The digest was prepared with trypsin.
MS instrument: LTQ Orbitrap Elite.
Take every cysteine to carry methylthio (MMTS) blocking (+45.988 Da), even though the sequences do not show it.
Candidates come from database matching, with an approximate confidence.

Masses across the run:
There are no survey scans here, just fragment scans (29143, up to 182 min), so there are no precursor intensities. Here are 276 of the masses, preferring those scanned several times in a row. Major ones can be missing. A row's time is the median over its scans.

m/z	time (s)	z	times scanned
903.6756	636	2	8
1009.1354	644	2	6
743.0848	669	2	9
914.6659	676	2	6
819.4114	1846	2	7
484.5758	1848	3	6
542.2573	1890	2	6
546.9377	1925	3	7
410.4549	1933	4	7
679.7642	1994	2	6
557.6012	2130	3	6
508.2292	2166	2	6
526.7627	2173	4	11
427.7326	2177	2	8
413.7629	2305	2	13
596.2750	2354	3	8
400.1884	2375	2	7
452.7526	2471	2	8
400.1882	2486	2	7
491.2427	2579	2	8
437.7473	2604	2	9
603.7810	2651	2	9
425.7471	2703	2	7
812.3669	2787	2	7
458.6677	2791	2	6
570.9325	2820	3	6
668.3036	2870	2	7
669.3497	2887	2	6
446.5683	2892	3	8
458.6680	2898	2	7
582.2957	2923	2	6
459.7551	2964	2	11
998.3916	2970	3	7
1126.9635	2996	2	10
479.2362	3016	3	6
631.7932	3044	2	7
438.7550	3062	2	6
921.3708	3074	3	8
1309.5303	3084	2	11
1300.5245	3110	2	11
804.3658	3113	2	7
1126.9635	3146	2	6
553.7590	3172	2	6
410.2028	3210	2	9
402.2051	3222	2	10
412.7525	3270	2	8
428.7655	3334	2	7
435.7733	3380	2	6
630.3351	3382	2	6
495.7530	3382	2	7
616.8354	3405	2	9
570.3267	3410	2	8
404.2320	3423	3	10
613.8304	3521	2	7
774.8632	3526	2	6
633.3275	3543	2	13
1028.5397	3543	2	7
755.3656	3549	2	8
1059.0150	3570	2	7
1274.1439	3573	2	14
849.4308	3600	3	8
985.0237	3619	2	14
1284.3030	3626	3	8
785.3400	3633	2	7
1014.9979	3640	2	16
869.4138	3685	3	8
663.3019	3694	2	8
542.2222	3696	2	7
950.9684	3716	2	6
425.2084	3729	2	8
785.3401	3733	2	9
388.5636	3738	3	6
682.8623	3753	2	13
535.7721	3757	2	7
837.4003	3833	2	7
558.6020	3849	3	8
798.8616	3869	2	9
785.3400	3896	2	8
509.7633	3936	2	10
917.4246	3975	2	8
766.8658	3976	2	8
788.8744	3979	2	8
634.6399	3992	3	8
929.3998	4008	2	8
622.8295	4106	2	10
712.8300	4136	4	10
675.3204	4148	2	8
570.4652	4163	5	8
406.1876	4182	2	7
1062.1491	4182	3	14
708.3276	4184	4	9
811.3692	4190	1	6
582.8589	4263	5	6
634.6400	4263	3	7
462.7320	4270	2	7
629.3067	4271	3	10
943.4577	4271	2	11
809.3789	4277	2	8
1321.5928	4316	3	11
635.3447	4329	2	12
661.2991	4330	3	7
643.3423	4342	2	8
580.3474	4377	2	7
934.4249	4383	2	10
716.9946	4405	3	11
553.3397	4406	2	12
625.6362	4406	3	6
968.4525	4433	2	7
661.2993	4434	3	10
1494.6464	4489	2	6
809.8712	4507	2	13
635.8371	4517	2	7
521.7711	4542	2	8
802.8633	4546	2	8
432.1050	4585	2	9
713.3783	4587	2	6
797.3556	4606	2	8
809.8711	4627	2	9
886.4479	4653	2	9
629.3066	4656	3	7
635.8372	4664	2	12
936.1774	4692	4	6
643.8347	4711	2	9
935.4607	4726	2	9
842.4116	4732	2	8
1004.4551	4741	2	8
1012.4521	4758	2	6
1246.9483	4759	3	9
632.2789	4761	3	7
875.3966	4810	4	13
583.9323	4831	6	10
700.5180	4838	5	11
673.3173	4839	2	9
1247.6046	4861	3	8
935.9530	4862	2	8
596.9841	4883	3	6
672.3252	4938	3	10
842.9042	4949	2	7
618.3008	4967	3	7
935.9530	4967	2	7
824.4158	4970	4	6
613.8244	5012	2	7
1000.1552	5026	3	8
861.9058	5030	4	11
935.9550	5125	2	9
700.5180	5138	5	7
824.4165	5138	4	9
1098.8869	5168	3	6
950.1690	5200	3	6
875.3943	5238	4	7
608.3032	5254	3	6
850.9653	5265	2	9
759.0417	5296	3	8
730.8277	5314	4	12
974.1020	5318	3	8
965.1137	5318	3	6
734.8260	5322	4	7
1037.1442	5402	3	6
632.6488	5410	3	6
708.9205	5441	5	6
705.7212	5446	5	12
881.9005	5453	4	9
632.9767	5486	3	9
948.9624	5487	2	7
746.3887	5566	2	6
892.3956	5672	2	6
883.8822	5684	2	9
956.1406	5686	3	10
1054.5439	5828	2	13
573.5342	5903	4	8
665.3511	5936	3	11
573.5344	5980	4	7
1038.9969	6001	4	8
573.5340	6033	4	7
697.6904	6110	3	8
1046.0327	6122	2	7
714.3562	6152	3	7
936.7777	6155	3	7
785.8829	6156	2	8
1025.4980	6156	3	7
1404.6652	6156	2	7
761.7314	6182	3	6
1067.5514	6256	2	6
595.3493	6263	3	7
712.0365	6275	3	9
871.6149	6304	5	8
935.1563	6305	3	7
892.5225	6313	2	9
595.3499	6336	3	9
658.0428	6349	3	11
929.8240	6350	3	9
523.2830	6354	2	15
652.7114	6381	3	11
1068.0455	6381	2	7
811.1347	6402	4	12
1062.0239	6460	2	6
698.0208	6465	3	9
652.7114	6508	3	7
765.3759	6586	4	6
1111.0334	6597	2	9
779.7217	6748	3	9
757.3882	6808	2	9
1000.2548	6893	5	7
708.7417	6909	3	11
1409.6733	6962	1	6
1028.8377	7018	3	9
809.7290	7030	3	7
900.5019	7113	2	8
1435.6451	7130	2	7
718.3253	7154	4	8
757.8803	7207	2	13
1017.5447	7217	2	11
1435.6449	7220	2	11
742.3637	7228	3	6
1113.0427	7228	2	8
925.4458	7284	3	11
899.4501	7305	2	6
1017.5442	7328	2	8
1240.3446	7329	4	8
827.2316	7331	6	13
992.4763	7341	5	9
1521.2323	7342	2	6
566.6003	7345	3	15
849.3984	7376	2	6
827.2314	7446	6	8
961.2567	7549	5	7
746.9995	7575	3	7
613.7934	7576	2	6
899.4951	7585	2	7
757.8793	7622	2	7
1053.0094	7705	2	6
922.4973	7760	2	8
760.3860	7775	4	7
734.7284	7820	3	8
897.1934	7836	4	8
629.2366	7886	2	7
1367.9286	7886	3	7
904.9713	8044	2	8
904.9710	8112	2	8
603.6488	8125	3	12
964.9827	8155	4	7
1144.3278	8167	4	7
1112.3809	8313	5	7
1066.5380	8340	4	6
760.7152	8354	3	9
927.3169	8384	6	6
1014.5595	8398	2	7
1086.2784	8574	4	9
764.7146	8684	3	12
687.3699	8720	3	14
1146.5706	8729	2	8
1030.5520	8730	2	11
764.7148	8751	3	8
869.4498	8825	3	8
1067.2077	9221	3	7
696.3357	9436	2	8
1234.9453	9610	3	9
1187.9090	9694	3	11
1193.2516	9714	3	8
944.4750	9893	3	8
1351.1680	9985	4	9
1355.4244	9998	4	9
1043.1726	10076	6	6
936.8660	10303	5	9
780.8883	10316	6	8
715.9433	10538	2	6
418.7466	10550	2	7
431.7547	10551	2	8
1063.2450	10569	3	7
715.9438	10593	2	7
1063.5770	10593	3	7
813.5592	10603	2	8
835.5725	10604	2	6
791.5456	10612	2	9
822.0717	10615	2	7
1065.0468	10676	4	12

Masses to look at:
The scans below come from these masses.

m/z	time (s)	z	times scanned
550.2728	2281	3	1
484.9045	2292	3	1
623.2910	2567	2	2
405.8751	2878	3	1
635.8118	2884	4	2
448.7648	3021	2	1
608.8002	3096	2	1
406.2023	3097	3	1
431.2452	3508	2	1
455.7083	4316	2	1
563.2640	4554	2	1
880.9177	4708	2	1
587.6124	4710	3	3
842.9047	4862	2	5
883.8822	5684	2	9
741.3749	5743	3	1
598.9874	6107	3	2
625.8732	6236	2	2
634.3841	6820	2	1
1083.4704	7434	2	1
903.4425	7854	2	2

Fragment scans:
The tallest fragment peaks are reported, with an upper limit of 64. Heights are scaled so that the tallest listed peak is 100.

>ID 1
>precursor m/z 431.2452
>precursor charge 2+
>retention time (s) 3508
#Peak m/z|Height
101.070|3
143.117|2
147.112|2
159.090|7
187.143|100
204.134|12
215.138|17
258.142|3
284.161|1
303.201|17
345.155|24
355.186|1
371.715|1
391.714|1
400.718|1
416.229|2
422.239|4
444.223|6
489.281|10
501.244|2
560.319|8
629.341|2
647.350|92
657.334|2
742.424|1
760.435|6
Annotated peaks:
m/z 147.112: y1 +K
m/z 204.134: y2 +G
m/z 303.201: y3 +V
m/z 489.281: y4 +W
m/z 560.319: y5 +A
m/z 647.350: y6 +S
m/z 760.435: y7 +L
m/z 215.138: b2 +TL
m/z 629.341: y6-H2O
m/z 742.424: y7-H2O
m/z 371.715: y7-H2O++
m/z 284.161: b3-H2O
m/z 187.143: a2
m/z 422.239: prec-H2O++
m/z 345.155: int(SAW)
m/z 444.223: int(SAWV)
m/z 159.090: immonium W
Match: TLSAWVGK, 0.99

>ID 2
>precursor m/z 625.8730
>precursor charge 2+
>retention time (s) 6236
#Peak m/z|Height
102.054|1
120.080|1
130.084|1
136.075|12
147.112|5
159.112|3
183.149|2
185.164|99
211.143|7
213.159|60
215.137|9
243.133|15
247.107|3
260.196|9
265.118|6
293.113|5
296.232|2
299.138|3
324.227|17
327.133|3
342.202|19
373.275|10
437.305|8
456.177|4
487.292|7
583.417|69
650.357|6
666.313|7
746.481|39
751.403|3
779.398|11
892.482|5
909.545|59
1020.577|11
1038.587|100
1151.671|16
Annotated peaks:
m/z 147.112: y1 +K
m/z 260.196: y2 +I
m/z 583.417: y5 +PLI
m/z 746.481: y6 +Y
m/z 909.545: y7 +Y
m/z 1038.587: y8 +E
m/z 1151.671: y9 +L
m/z 213.159: b2 +VL
m/z 342.202: b3 +E
m/z 130.084: y1-NH3
m/z 1020.577: y8-H2O
m/z 185.164: a2
m/z 183.149: int(PL-CO)
m/z 211.143: int(PL)
m/z 215.137: int(LE-CO)
m/z 243.133: int(LE)
m/z 265.118: int(EY-CO)
m/z 293.113: int(EY)
m/z 299.138: int(YY-CO)
m/z 324.227: int(PLI)
m/z 327.133: int(YY)
m/z 456.177: int(EYY)
m/z 487.292: int(YPLI)
m/z 102.054: immonium E
m/z 136.075: immonium Y
Match: VLEYYPLIIK, 0.99

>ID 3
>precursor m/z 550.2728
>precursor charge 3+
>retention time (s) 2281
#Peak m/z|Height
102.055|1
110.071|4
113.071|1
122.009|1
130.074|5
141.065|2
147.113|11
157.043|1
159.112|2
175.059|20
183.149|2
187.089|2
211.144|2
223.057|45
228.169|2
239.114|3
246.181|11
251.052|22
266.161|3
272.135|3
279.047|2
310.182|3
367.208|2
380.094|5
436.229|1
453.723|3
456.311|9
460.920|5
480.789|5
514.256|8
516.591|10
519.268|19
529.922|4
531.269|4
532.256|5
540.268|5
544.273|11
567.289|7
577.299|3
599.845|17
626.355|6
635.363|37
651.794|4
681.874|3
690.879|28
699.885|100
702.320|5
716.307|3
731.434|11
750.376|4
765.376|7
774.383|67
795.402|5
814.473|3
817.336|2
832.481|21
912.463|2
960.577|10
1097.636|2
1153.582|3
Annotated peaks:
m/z 147.113: y1 +K
m/z 246.181: y2 +V
m/z 731.434: y7
m/z 832.481: y8 +T
m/z 960.577: y9 +K
m/z 480.789: y9++
m/z 1097.636: y10 +H
m/z 599.845: y11++ +T
m/z 635.363: y12++ +A
m/z 699.885: y13++ +E
m/z 774.383: y14++ +C
m/z 516.591: y14+++
m/z 251.052: b2 +TC
m/z 380.094: b3 +E
m/z 817.336: b7
m/z 702.320: b13++
m/z 228.169: y2-H2O
m/z 814.473: y8-H2O
m/z 626.355: y12-H2O++
m/z 690.879: y13-H2O++
m/z 765.376: y14-H2O++
m/z 223.057: a2
m/z 544.273: prec-H2O+++
m/z 183.149: int(PI-CO)
m/z 211.144: int(PI)
m/z 239.114: int(TH)
m/z 266.161: int(HK)
m/z 279.047: int(CE)
m/z 367.208: int(THK)
m/z 102.055: immonium E
m/z 110.071: immonium H
Match: TCEATHKTSTSPIVK, 0.99

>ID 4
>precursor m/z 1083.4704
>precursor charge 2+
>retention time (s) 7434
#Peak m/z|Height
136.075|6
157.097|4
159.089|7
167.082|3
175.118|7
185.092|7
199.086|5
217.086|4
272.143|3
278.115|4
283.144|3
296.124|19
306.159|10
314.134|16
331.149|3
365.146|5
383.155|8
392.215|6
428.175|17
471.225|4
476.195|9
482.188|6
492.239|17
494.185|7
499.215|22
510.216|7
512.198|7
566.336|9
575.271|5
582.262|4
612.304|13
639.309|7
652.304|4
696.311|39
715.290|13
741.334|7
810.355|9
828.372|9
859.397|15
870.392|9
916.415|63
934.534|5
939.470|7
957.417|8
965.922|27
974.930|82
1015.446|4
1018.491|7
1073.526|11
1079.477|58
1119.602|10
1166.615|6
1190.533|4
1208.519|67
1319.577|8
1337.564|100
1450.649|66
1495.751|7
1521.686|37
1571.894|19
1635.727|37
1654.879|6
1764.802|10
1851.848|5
Annotated peaks:
m/z 175.118: y1 +R
m/z 306.159: y2 +M
m/z 492.239: y3 +W
m/z 639.309: y4 +F
m/z 859.397: y6 +YG
m/z 916.415: y7 +G
m/z 1079.477: y8 +Y
m/z 1208.519: y9 +E
m/z 1337.564: y10 +E
m/z 1450.649: y11 +L
m/z 1521.686: y12 +A
m/z 1635.727: y13 +N
m/z 974.930: y16++ +PSE
m/z 314.134: b3 +ESP
m/z 715.290: b7
m/z 828.372: b8 +L
m/z 957.417: b9 +E
m/z 965.922: y16-H2O++
m/z 296.124: b3-H2O
m/z 383.155: b4-H2O
m/z 512.198: b5-H2O
m/z 157.097: int(SP-CO)
m/z 167.082: int(SP-H2O)
m/z 185.092: int(SP)
m/z 278.115: int(GYG)
m/z 428.175: int(PSEN)
m/z 499.215: int(PSENA)
m/z 612.304: int(PSENAL)
m/z 136.075: immonium Y
m/z 159.089: immonium W
Match: ESPSENALEEYGYGFWMR via the M+1 peak, 0.99

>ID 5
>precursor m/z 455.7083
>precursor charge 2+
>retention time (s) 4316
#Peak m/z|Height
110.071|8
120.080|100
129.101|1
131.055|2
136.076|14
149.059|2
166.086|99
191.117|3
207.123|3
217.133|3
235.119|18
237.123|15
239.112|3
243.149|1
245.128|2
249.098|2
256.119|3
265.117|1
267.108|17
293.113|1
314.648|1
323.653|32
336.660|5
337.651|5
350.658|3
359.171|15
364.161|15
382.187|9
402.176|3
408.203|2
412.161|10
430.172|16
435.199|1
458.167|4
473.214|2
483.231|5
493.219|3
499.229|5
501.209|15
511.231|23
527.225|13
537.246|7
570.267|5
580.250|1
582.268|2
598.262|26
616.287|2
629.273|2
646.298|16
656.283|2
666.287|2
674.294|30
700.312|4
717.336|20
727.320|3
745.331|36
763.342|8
Annotated peaks:
m/z 166.086: y1 +F
m/z 237.123: y2 +A
m/z 666.287: y5 +HEY
m/z 763.342: y6 +P
m/z 245.128: b2 +FP
m/z 382.187: b3 +H
m/z 511.231: b4 +E
m/z 256.119: b4++
m/z 674.294: b5 +Y
m/z 337.651: b5++
m/z 745.331: b6 +A
m/z 493.219: b4-H2O
m/z 656.283: b5-H2O
m/z 727.320: b6-H2O
m/z 364.161: b6-H2O++
m/z 217.133: a2
m/z 646.298: a5
m/z 717.336: a6
m/z 207.123: int(PH-CO)
m/z 235.119: int(PH)
m/z 239.112: int(HE-CO)
m/z 249.098: int(HE-H2O)
m/z 265.117: int(EY-CO)
m/z 267.108: int(HE)
m/z 293.113: int(EY)
m/z 412.161: int(HEY-H2O)
m/z 430.172: int(HEY)
m/z 501.209: int(HEYA)
m/z 527.225: int(PHEY)
m/z 598.262: int(PHEYA)
m/z 110.071: immonium H
m/z 120.080: immonium F
m/z 136.076: immonium Y
Match: FPHEYAF, 0.98

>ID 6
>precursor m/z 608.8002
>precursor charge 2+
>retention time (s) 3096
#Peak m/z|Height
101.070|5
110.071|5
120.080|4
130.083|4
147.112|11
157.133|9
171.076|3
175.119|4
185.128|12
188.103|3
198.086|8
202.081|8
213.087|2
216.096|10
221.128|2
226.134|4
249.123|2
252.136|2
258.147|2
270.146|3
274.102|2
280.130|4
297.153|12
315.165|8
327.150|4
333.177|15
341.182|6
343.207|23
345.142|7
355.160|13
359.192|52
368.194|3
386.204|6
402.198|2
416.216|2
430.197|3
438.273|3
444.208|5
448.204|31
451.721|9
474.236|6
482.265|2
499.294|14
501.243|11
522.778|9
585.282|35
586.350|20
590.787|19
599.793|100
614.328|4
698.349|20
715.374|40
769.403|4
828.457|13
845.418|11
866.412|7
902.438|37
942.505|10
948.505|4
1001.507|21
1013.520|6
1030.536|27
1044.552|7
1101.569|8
Annotated peaks:
m/z 147.112: y1 +K
m/z 333.177: y3 +GE
m/z 448.204: y4 +N[Deamidated]
m/z 698.349: y6 +LH
m/z 845.418: y7 +F
m/z 902.438: y8 +G
m/z 451.721: y8++
m/z 1001.507: y9 +V
m/z 216.096: b2 +QS
m/z 315.165: b3 +V
m/z 769.403: b7
m/z 258.147: y2-H2O
m/z 430.197: y4-H2O
m/z 198.086: b2-H2O
m/z 297.153: b3-H2O
m/z 355.160: b4-NH3
m/z 501.243: b5-H2O
m/z 614.328: b6-H2O
m/z 866.412: b8-H2O
m/z 101.070: a1
m/z 188.103: a2
m/z 599.793: prec-H2O++
m/z 110.071: immonium H
m/z 120.080: immonium F
Match: QSVGFLHN[Deamidated]GEK, 0.99

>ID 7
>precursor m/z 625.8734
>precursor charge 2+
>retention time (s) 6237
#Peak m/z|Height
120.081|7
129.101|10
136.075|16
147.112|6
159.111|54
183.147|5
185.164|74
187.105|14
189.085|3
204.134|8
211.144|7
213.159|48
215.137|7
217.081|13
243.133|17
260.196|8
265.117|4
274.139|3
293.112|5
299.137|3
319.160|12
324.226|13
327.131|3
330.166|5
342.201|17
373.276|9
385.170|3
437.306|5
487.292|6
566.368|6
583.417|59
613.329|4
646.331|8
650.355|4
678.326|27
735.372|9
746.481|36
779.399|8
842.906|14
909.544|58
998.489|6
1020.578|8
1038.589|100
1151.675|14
The same precursor as scan 2 and at about the same time. Shared peaks include that scan's b3, y1, y2, y5, y6, y7, y8 and y9.
Annotated peaks:
m/z 147.112: y1 +K
m/z 260.196: y2 +I
m/z 373.276: y3 +I
m/z 583.417: y5 +PL
m/z 746.481: y6 +Y
m/z 909.544: y7 +Y
m/z 1038.589: y8 +E
m/z 1151.675: y9 +L
m/z 213.159: b2 +VL
m/z 342.201: b3 +E
m/z 129.101: y1-H2O
m/z 1020.578: y8-H2O
m/z 185.164: a2
m/z 183.147: int(PL-CO)
m/z 211.144: int(PL)
m/z 215.137: int(LE-CO)
m/z 243.133: int(LE)
m/z 265.117: int(EY-CO)
m/z 293.112: int(EY)
m/z 299.137: int(YY-CO)
m/z 324.226: int(PLI)
m/z 327.131: int(YY)
m/z 487.292: int(YPLI)
m/z 136.075: immonium Y
Match: VLEYYPLIIK, 0.99

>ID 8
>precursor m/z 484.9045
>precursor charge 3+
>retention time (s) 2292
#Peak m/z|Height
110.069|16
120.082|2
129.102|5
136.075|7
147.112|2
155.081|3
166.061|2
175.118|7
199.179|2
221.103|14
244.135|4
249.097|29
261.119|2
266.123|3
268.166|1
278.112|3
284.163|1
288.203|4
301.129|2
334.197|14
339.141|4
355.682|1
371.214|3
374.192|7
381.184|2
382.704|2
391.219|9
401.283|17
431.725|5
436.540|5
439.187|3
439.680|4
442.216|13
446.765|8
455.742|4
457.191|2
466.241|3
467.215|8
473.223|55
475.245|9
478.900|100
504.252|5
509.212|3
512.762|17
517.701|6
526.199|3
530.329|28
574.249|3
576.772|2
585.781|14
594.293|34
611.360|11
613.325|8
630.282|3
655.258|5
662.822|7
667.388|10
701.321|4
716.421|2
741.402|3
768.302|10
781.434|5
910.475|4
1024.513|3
Annotated peaks:
m/z 175.118: y1 +R
m/z 288.203: y2 +L
m/z 401.283: y3 +L
m/z 530.329: y4 +E
m/z 667.388: y5 +H
m/z 334.197: y5++
m/z 781.434: y6 +N
m/z 391.219: y6++
m/z 910.475: y7 +E
m/z 455.742: y7++
m/z 1024.513: y8 +N
m/z 512.762: y8++
m/z 594.293: y9++ +Y
m/z 662.822: y10++ +H
m/z 442.216: y10+++
m/z 266.123: b2 +QH
m/z 382.704: y6-NH3++
m/z 504.252: y8-NH3++
m/z 585.781: y9-NH3++
m/z 249.097: b2-NH3
m/z 526.199: b4-NH3
m/z 768.302: b6-H2O
m/z 517.701: b8-H2O++
m/z 574.249: b9-H2O++
m/z 478.900: prec-H2O+++
m/z 278.112: int(YN)
m/z 301.129: int(HY)
m/z 110.069: immonium H
m/z 136.075: immonium Y
Match: QHYNENHELLR, 0.99

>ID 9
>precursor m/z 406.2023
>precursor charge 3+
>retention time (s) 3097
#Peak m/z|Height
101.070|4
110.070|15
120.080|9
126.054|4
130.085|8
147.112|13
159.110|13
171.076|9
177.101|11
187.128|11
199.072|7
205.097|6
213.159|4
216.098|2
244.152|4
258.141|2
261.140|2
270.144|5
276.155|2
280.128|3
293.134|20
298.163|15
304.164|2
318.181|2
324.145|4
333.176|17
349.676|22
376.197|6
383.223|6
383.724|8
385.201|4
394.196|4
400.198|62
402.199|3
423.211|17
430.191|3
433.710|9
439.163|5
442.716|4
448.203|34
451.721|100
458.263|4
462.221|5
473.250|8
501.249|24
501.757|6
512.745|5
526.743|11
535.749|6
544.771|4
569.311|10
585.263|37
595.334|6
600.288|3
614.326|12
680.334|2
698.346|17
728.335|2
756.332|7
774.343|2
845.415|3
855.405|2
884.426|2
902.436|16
The same neutral mass as scan 6, in a different charge state and at about the same time. Recurring here: that scan's b2, y1, y3, y4, y6, y7, y8 and y8++.
Annotated peaks:
m/z 147.112: y1 +K
m/z 276.155: y2 +E
m/z 333.176: y3 +G
m/z 448.203: y4 +N[Deamidated]
m/z 585.263: y5 +H
m/z 293.134: y5++
m/z 698.346: y6 +L
m/z 349.676: y6++
m/z 845.415: y7 +F
m/z 423.211: y7++
m/z 902.436: y8 +G
m/z 451.721: y8++
m/z 544.771: y10++ +SV
m/z 216.098: b2 +QS
m/z 385.201: b7++
m/z 884.426: b8 +N[Deamidated]
m/z 442.716: b8++
m/z 535.749: b10++ +GE
m/z 130.085: y1-NH3
m/z 258.141: y2-H2O
m/z 430.191: y4-H2O
m/z 680.334: y6-H2O
m/z 199.072: b2-NH3
m/z 614.326: b6-H2O
m/z 376.197: b7-H2O++
m/z 433.710: b8-H2O++
m/z 462.221: b9-H2O++
m/z 526.743: b10-H2O++
m/z 101.070: a1
m/z 400.198: prec-H2O+++
m/z 177.101: int(GF-CO)
m/z 205.097: int(GF)
m/z 304.164: int(VGF)
m/z 318.181: int(GFL)
m/z 110.070: immonium H
m/z 120.080: immonium F
Match: QSVGFLHN[Deamidated]GEK, 0.99

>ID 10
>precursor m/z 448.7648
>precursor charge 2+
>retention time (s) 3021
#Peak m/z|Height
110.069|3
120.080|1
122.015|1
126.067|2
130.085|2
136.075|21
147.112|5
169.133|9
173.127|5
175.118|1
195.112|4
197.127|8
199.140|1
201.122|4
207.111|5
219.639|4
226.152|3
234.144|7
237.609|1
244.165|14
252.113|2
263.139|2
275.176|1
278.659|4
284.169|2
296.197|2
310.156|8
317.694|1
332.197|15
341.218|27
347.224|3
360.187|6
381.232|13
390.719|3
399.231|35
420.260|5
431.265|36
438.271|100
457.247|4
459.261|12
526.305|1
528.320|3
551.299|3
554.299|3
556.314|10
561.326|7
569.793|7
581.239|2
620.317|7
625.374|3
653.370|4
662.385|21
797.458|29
Annotated peaks:
m/z 147.112: y1 +K
m/z 244.165: y2 +P
m/z 278.659: y5++ +QSP
m/z 797.458: y7 +QL
m/z 399.231: y7++
m/z 341.218: b3 +VQL
m/z 556.314: b5 +QS
m/z 653.370: b6 +P
m/z 130.085: y1-NH3
m/z 390.719: y7-NH3++
m/z 528.320: a5
m/z 625.374: a6
Match: VQLQSPPK, 0.85

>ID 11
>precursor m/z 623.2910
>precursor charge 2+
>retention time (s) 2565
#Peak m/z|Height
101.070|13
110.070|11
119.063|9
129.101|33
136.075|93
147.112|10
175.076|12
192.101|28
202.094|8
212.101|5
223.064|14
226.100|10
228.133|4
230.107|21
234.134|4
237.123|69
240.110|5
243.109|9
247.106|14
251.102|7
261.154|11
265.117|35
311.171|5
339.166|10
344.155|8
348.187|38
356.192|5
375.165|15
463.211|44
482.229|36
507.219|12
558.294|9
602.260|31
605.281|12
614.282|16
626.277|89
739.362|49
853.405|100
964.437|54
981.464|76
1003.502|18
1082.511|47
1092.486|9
Annotated peaks:
m/z 147.112: y1 +K
m/z 261.154: y2 +N
m/z 348.187: y3 +S
m/z 463.211: y4 +D
m/z 626.277: y5 +Y
m/z 739.362: y6 +L
m/z 853.405: y7 +N
m/z 981.464: y8 +Q
m/z 1082.511: y9 +T
m/z 265.117: b2 +YT
m/z 507.219: b4 +QN
m/z 129.101: y1-H2O
m/z 964.437: y8-NH3
m/z 482.229: y8-H2O++
m/z 247.106: b2-H2O
m/z 375.165: b3-H2O
m/z 237.123: a2
m/z 614.282: prec-H2O++
m/z 228.133: int(NL)
m/z 243.109: int(QN)
m/z 344.155: int(TQN)
m/z 356.192: int(QNL)
m/z 101.070: immonium Q
m/z 136.075: immonium Y
Match: YTQNLYDSNK, 0.99

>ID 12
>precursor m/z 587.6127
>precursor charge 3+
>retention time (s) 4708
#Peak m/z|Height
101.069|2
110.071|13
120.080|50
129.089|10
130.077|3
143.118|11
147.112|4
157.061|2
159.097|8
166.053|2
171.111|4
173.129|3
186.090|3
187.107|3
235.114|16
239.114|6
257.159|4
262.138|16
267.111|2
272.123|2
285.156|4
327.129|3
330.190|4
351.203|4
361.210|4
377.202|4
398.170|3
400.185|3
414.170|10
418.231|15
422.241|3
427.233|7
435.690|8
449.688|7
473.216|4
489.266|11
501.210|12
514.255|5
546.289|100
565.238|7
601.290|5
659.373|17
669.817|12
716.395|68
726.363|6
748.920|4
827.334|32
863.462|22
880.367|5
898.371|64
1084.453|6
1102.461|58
Annotated peaks:
m/z 147.112: y1 +K
m/z 262.138: y2 +D
m/z 361.210: y3 +V
m/z 418.231: y4 +G
m/z 489.266: y5 +A
m/z 546.289: y6 +G
m/z 659.373: y7 +I
m/z 330.190: y7++
m/z 716.395: y8 +G
m/z 863.462: y9 +F
m/z 501.210: b4
m/z 827.334: b7 +PND
m/z 414.170: b7++
m/z 898.371: b8 +A
m/z 449.688: b8++
m/z 1102.461: b10 +FG
m/z 880.367: b8-H2O
m/z 1084.453: b10-H2O
m/z 473.216: a4
m/z 186.090: int(GAG)
m/z 239.114: int(TH)
m/z 272.123: int(GVD)
m/z 285.156: int(GAGV)
m/z 327.129: int(PND)
m/z 398.170: int(PNDA)
m/z 110.071: immonium H
m/z 120.080: immonium F
Match: DFTHPNDAFGIGAGVDK, 0.99

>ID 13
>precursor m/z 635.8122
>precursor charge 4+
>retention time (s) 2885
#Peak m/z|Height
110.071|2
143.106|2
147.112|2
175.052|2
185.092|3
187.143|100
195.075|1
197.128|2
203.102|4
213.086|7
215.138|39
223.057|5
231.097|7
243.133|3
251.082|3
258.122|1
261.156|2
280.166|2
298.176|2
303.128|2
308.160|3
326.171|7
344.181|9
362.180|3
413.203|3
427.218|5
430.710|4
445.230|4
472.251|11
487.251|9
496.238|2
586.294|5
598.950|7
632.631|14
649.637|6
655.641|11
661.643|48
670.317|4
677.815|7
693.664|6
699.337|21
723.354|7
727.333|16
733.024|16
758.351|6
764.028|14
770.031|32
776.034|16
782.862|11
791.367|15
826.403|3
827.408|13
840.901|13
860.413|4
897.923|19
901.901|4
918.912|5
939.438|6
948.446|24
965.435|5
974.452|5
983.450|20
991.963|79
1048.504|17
Annotated peaks:
m/z 147.112: y1 +K
m/z 261.156: y2 +N
m/z 472.251: y4 +PN
m/z 586.294: y5 +N
m/z 723.354: y6 +H
m/z 362.180: y6++
m/z 860.413: y7 +H
m/z 430.710: y7++
m/z 487.251: y8++ +L
m/z 670.317: y11++ +HND
m/z 727.333: y12++ +N
m/z 791.367: y13++ +Q
m/z 897.923: y15++ +NV
m/z 598.950: y15+++
m/z 948.446: y16++ +T
m/z 632.631: y16+++
m/z 991.963: y17++ +S
m/z 661.643: y17+++
m/z 1048.504: y18++ +I
m/z 699.337: y18+++
m/z 733.024: y19+++ +T
m/z 776.034: y20+++ +E
m/z 215.138: b2 +TL
m/z 344.181: b3 +E
m/z 445.230: b4 +T
m/z 939.438: y16-H2O++
m/z 983.450: y17-NH3++
m/z 197.128: b2-H2O
m/z 326.171: b3-H2O
m/z 427.218: b4-H2O
m/z 187.143: a2
m/z 203.102: int(ET-CO)
m/z 213.086: int(ET-H2O)
m/z 231.097: int(ET)
m/z 243.133: int(LE)
m/z 303.128: int(STN)
m/z 110.071: immonium H
Match: TLETISTNVQNHNDLHHNPNNK, 0.99

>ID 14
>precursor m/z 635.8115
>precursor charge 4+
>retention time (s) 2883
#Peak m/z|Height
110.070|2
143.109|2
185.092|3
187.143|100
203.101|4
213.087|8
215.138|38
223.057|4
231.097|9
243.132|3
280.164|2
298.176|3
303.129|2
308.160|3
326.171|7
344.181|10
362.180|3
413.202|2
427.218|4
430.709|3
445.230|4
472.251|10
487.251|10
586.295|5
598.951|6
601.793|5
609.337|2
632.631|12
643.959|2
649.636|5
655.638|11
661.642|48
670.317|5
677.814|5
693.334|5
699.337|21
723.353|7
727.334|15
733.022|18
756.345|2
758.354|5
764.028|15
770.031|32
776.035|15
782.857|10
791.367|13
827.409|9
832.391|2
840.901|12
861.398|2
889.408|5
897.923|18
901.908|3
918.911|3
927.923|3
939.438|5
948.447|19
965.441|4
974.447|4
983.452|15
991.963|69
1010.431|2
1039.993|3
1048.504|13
The same precursor as scan 13 and at about the same time. The peaks in common include that scan's y16++, y16+++, y17++, y17+++, y18++, y18+++, y19+++ and y20+++.
Annotated peaks:
m/z 472.251: y4
m/z 586.295: y5 +N
m/z 723.353: y6 +H
m/z 362.180: y6++
m/z 430.709: y7++ +H
m/z 487.251: y8++ +L
m/z 670.317: y11++ +HND
m/z 727.334: y12++ +N
m/z 791.367: y13++ +Q
m/z 897.923: y15++ +NV
m/z 598.951: y15+++
m/z 948.447: y16++ +T
m/z 632.631: y16+++
m/z 991.963: y17++ +S
m/z 661.642: y17+++
m/z 1048.504: y18++ +I
m/z 699.337: y18+++
m/z 733.022: y19+++ +T
m/z 776.035: y20+++ +E
m/z 215.138: b2 +TL
m/z 344.181: b3 +E
m/z 445.230: b4 +T
m/z 782.857: y13-NH3++
m/z 889.408: y15-NH3++
m/z 939.438: y16-H2O++
m/z 983.452: y17-NH3++
m/z 1039.993: y18-NH3++
m/z 326.171: b3-H2O
m/z 427.218: b4-H2O
m/z 187.143: a2
m/z 203.101: int(ET-CO)
m/z 213.087: int(ET-H2O)
m/z 231.097: int(ET)
m/z 243.132: int(LE)
m/z 303.129: int(STN)
m/z 110.070: immonium H
Match: TLETISTNVQNHNDLHHNPNNK, 0.99

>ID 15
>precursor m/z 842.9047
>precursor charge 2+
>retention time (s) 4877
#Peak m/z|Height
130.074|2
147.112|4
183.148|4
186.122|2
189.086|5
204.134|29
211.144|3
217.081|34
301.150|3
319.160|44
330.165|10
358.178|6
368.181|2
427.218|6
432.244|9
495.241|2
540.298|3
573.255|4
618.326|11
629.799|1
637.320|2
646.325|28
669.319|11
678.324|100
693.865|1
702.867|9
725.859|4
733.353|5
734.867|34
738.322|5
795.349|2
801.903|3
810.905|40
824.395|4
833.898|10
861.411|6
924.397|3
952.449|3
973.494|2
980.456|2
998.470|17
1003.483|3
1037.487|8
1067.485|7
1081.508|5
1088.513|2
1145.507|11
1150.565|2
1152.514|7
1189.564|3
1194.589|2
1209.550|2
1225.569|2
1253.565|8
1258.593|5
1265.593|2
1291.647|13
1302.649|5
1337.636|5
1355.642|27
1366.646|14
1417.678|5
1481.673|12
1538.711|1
Annotated peaks: no ion series assigned
Match: none found

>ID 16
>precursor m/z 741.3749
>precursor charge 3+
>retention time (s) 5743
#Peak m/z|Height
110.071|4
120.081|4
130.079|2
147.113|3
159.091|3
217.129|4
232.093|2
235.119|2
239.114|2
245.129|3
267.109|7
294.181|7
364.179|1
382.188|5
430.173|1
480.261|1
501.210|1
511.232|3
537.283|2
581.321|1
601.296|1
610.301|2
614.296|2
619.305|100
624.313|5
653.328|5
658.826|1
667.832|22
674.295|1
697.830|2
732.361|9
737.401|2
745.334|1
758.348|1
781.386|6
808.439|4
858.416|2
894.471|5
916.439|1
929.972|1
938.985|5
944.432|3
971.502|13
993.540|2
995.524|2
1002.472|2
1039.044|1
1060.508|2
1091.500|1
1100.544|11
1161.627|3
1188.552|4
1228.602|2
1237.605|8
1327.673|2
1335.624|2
Annotated peaks:
m/z 147.113: y1 +K
m/z 294.181: y2 +F
m/z 480.261: y3 +W
m/z 537.283: y4 +G
m/z 624.313: y5 +S
m/z 737.401: y6 +I
m/z 808.439: y7 +A
m/z 971.502: y8 +Y
m/z 1100.544: y9 +E
m/z 1237.605: y10 +H
m/z 619.305: y10++
m/z 667.832: y11++ +P
m/z 610.301: y10-H2O++
m/z 658.826: y11-H2O++
m/z 732.361: y12-H2O++
m/z 235.119: int(PH)
m/z 239.114: int(HE-CO)
m/z 245.129: int(FP)
m/z 267.109: int(HE)
m/z 382.188: int(FPH)
m/z 430.173: int(HEY)
m/z 501.210: int(HEYA)
m/z 511.232: int(FPHE)
m/z 110.071: immonium H
m/z 120.081: immonium F
m/z 159.091: immonium W
Match: ELGGGAQKFPHEYAISGWFK, 0.99

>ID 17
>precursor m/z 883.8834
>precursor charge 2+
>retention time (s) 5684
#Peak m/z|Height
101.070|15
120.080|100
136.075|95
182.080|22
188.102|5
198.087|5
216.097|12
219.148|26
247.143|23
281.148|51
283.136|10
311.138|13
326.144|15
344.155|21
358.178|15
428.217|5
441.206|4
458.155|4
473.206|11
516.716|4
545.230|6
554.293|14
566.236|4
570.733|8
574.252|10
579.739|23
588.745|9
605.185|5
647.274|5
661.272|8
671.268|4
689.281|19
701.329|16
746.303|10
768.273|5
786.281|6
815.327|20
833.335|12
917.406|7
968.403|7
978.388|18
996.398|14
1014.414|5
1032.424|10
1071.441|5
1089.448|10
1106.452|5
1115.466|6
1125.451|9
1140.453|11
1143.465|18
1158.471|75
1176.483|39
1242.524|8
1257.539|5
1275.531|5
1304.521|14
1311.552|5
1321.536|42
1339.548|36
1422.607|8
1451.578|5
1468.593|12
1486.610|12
Annotated peaks:
m/z 182.080: y1 +Y
m/z 281.148: y2 +V
m/z 428.217: y3 +F
m/z 216.097: b2 +NT
m/z 344.155: b3 +Q
m/z 441.206: b4 +P
m/z 554.293: b5 +I
m/z 701.329: b6 +M[Oxidation]
m/z 917.406: b8 +DT
m/z 1032.424: b9 +D
m/z 1089.448: b10 +G
m/z 1176.483: b11 +S
m/z 1339.548: b12 +Y
m/z 1486.610: b13 +F
m/z 198.087: b2-H2O
m/z 326.144: b3-H2O
m/z 1014.414: b9-H2O
m/z 1071.441: b10-H2O
m/z 1158.471: b11-H2O
m/z 1321.536: b12-H2O
m/z 1422.607: b13-CH4SO
m/z 1468.593: b13-H2O
m/z 188.102: a2
m/z 1311.552: a12
m/z 219.148: int(FV-CO)
m/z 247.143: int(FV)
m/z 311.138: int(YF)
m/z 358.178: int(PIM[Oxidation])
m/z 473.206: int(PIM[Oxidation]D)
m/z 574.252: int(PIM[Oxidation]DT)
m/z 689.281: int(PIM[Oxidation]DTD)
m/z 101.070: immonium Q
m/z 120.080: immonium F
m/z 136.075: immonium Y
Match: NTQPIM[Oxidation]DTDGSYFVY, 0.99

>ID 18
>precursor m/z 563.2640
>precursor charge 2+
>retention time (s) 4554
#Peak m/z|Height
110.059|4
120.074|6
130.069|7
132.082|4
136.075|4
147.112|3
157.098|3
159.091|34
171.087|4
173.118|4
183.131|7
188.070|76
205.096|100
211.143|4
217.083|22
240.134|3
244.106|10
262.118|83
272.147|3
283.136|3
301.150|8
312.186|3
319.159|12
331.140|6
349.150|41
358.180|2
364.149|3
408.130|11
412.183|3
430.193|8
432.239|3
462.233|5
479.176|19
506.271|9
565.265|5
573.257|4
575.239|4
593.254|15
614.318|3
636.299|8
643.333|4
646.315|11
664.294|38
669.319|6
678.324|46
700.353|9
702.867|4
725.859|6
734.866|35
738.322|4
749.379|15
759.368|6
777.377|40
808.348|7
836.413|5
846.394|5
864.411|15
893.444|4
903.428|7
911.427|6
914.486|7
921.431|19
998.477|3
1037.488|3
Annotated peaks:
m/z 205.096: y1 +W
m/z 262.118: y2 +G
m/z 349.150: y3 +S
m/z 462.233: y4 +I
m/z 301.150: b3 +GKD
m/z 430.193: b4 +E
m/z 593.254: b5 +Y
m/z 664.294: b6 +A
m/z 777.377: b7 +I
m/z 864.411: b8 +S
m/z 921.431: b9 +G
m/z 244.106: y2-H2O
m/z 331.140: y3-H2O
m/z 678.324: y6-H2O
m/z 283.136: b3-H2O
m/z 412.183: b4-H2O
m/z 575.239: b5-H2O
m/z 759.368: b7-H2O
m/z 846.394: b8-H2O
m/z 903.428: b9-H2O
m/z 565.265: a5
m/z 636.299: a6
m/z 749.379: a7
m/z 836.413: a8
m/z 364.149: int(EYA)
m/z 479.176: int(DEYA)
m/z 136.075: immonium Y
m/z 159.091: immonium W
Match: GKDEYAISGW, 0.99

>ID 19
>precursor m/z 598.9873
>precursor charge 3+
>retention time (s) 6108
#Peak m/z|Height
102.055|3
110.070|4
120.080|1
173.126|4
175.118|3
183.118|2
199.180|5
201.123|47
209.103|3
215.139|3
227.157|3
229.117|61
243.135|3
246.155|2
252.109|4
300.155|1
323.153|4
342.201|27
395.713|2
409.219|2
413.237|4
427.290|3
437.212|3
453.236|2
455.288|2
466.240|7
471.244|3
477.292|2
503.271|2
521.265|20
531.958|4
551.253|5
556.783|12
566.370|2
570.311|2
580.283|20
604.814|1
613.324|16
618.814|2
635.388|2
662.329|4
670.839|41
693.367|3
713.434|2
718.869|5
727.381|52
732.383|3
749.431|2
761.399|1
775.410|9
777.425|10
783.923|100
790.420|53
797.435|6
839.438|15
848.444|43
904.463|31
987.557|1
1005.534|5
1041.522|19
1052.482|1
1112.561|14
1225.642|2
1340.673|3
Annotated peaks:
m/z 175.118: y1 +R
m/z 246.155: y2 +A
m/z 409.219: y3 +Y
m/z 466.240: y4 +G
m/z 580.283: y5 +N
m/z 693.367: y6 +L
m/z 790.420: y7 +P
m/z 395.713: y7++
m/z 904.463: y8 +N
m/z 1041.522: y9 +H
m/z 521.265: y9++
m/z 1112.561: y10 +A
m/z 556.783: y10++
m/z 1225.642: y11 +I
m/z 613.324: y11++
m/z 1340.673: y12 +D
m/z 670.839: y12++
m/z 727.381: y13++ +L
m/z 243.135: b2 +IE
m/z 342.201: b3 +V
m/z 455.288: b4 +L
m/z 570.311: b5 +D
m/z 1005.534: b9
m/z 503.271: b9++
m/z 775.410: b14++
m/z 604.814: y11-NH3++
m/z 662.329: y12-NH3++
m/z 718.869: y13-NH3++
m/z 215.139: a2
m/z 427.290: a4
m/z 201.123: int(EV-CO)
m/z 209.103: int(AH)
m/z 229.117: int(EV)
m/z 252.109: int(HN)
m/z 300.155: int(DIA)
m/z 413.237: int(LDIA)
m/z 437.212: int(DIAH)
m/z 102.055: immonium E
m/z 110.070: immonium H
Match: IEVLDIAHNPLNGYAR, 0.75

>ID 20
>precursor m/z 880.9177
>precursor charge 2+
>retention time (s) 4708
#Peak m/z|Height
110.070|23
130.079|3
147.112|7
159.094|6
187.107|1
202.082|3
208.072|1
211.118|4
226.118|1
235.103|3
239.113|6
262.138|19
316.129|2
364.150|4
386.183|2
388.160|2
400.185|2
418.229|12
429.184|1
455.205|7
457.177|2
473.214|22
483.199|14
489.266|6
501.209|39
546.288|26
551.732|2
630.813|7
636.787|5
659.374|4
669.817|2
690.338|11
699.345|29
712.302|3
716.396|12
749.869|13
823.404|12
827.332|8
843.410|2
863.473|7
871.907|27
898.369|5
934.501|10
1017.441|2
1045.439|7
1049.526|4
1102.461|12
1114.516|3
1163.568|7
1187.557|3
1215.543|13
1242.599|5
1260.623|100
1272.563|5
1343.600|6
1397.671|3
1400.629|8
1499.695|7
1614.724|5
Same neutral mass as scan 12, at another charge and at about the same time. Shared peaks include scan 12's b10, y1, y2, y4, y5, y6, y7 and y8.
Annotated peaks:
m/z 147.112: y1 +K
m/z 262.138: y2 +D
m/z 418.229: y4 +GV
m/z 489.266: y5 +A
m/z 546.288: y6 +G
m/z 659.374: y7 +I
m/z 716.396: y8 +G
m/z 934.501: y10 +AF
m/z 1049.526: y11 +D
m/z 1163.568: y12 +N
m/z 1260.623: y13 +P
m/z 630.813: y13++
m/z 1397.671: y14 +H
m/z 699.345: y14++
m/z 749.869: y15++ +T
m/z 823.404: y16++ +F
m/z 364.150: b3 +DFT
m/z 501.209: b4 +H
m/z 712.302: b6 +PN
m/z 827.332: b7 +D
m/z 898.369: b8 +A
m/z 1045.439: b9 +F
m/z 1102.461: b10 +G
m/z 551.732: b10++
m/z 1215.543: b11 +I
m/z 1272.563: b12 +G
m/z 636.787: b12++
m/z 1343.600: b13 +A
m/z 1400.629: b14 +G
m/z 1499.695: b15 +V
m/z 1614.724: b16 +D
m/z 1242.599: y13-H2O
m/z 690.338: y14-H2O++
m/z 483.199: b4-H2O
m/z 473.214: a4
m/z 1017.441: a9
m/z 871.907: prec-H2O++
m/z 211.118: int(TH-CO)
m/z 239.113: int(TH)
m/z 386.183: int(FTH)
m/z 110.070: immonium H
Match: DFTHPNDAFGIGAGVDK, 0.99

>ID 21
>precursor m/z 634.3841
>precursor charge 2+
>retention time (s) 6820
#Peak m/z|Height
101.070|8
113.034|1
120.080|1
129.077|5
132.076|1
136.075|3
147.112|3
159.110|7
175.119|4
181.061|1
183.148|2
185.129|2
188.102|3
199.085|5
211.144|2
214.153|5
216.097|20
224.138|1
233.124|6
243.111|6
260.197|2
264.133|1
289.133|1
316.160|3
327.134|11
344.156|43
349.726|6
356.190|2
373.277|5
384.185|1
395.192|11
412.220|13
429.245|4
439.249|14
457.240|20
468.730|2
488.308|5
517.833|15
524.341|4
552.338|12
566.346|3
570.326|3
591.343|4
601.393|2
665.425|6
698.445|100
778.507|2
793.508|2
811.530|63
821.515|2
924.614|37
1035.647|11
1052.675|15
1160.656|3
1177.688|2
Annotated peaks:
m/z 147.112: y1 +K
m/z 260.197: y2 +L
m/z 373.277: y3 +L
m/z 488.308: y4 +D
m/z 601.393: y5 +L
m/z 698.445: y6 +P
m/z 349.726: y6++
m/z 811.530: y7 +I
m/z 924.614: y8 +I
m/z 1052.675: y9 +Q
m/z 216.097: b2 +TN
m/z 344.156: b3 +Q
m/z 457.240: b4 +I
m/z 570.326: b5 +I
m/z 1035.647: y9-NH3
m/z 517.833: y9-H2O++
m/z 327.134: b3-NH3
m/z 188.102: a2
m/z 316.160: a3
m/z 429.245: a4
m/z 183.148: int(IP-CO)
m/z 211.144: int(IP)
m/z 243.111: int(NQ)
m/z 356.190: int(NQI)
m/z 552.338: int(PLDLL)
m/z 101.070: immonium Q
Match: TNQIIPLDLLK, 0.99

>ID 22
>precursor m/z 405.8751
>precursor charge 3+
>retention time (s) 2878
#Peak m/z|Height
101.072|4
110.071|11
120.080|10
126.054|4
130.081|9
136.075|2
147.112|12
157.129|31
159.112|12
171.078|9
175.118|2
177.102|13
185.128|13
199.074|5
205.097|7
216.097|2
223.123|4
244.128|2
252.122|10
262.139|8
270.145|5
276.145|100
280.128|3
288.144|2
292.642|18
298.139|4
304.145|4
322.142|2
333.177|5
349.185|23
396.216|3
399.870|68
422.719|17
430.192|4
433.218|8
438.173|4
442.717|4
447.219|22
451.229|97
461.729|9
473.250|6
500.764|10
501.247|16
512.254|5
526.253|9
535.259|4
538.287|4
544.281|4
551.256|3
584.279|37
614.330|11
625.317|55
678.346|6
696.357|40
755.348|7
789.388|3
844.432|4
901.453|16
Compared with scan 9, the neutral mass is about 0.98 Da lighter. Recurring here: that scan's b2, y1 and y3. Moved by the same mass, divided by the ion's charge: scan 9's b10++ to 535.259, y4 to 447.219, y5 to 584.279, y5++ to 292.642, y6++ to 349.185.
Annotated peaks:
m/z 147.112: y1 +K
m/z 333.177: y3 +GE
m/z 447.219: y4 +N
m/z 584.279: y5 +H
m/z 292.642: y5++
m/z 349.185: y6++ +L
m/z 844.432: y7 +F
m/z 422.719: y7++
m/z 901.453: y8 +G
m/z 451.229: y8++
m/z 500.764: y9++ +V
m/z 544.281: y10++ +S
m/z 216.097: b2 +QS
m/z 535.259: b10++
m/z 430.192: y4-NH3
m/z 442.717: y8-NH3++
m/z 199.074: b2-NH3
m/z 298.139: b3-NH3
m/z 501.247: b5-H2O
m/z 614.330: b6-H2O
m/z 433.218: b8-H2O++
m/z 461.729: b9-H2O++
m/z 526.253: b10-H2O++
m/z 101.072: a1
m/z 399.870: prec-H2O+++
m/z 177.102: int(GF-CO)
m/z 205.097: int(GF)
m/z 244.128: int(SVG)
m/z 438.173: int(HNGE)
m/z 110.071: immonium H
m/z 120.080: immonium F
Match: QSVGFLHNGEK, 0.99

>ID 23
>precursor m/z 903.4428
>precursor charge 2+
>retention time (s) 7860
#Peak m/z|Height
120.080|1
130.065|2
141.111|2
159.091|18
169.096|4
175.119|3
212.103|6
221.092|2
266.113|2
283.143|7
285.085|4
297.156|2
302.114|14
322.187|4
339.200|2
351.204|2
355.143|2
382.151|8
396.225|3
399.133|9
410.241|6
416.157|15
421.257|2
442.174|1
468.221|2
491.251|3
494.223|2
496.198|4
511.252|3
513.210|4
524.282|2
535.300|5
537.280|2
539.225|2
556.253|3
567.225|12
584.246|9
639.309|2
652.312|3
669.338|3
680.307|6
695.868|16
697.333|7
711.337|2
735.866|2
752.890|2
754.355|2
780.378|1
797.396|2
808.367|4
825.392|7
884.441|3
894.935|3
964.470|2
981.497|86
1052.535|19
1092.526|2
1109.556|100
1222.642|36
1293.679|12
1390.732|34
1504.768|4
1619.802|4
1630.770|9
Annotated peaks:
m/z 175.119: y1 +R
m/z 322.187: y2 +F
m/z 421.257: y3 +V
m/z 535.300: y4 +N
m/z 884.441: y6 +WY
m/z 981.497: y7 +P
m/z 491.251: y7++
m/z 1052.535: y8 +A
m/z 1109.556: y9 +G
m/z 1222.642: y10 +L
m/z 1293.679: y11 +A
m/z 1390.732: y12 +P
m/z 695.868: y12++
m/z 1504.768: y13 +N
m/z 752.890: y13++
m/z 1619.802: y14 +D
m/z 302.114: b2 +WD
m/z 416.157: b3 +N
m/z 513.210: b4 +P
m/z 584.246: b5 +A
m/z 697.333: b6 +L
m/z 754.355: b7 +G
m/z 825.392: b8 +A
m/z 964.470: y7-NH3
m/z 1092.526: y9-NH3
m/z 399.133: b3-NH3
m/z 567.225: b5-NH3
m/z 680.307: b6-NH3
m/z 808.367: b8-NH3
m/z 556.253: a5
m/z 669.338: a6
m/z 797.396: a8
m/z 894.935: prec-NH3++
m/z 169.096: int(PA)
m/z 212.103: int(NP)
m/z 283.143: int(NPA)
m/z 396.225: int(NPAL)
m/z 410.241: int(PALGA)
m/z 120.080: immonium F
m/z 159.091: immonium W
Match: WDNPALGAPWYNVFR, 0.99

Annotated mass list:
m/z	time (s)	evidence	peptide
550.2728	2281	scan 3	TCEATHKTSTSPIVK
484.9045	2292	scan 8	QHYNENHELLR
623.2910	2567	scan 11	YTQNLYDSNK
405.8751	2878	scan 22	QSVGFLHNGEK
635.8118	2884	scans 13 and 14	TLETISTNVQNHNDLHHNPNNK
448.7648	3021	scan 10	VQLQSPPK
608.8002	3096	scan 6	QSVGFLHN[Deamidated]GEK
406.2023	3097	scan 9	QSVGFLHN[Deamidated]GEK
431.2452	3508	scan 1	TLSAWVGK
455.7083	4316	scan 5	FPHEYAF
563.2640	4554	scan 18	GKDEYAISGW
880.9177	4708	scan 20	DFTHPNDAFGIGAGVDK
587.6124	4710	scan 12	DFTHPNDAFGIGAGVDK
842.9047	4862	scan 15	unknown
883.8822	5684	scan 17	NTQPIM[Oxidation]DTDGSYFVY
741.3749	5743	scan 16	ELGGGAQKFPHEYAISGWFK
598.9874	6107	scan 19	IEVLDIAHNPLNGYAR (uncertain)
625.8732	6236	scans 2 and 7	VLEYYPLIIK
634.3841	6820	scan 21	TNQIIPLDLLK
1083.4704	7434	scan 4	ESPSENALEEYGYGFWMR via the M+1 peak
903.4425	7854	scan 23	WDNPALGAPWYNVFR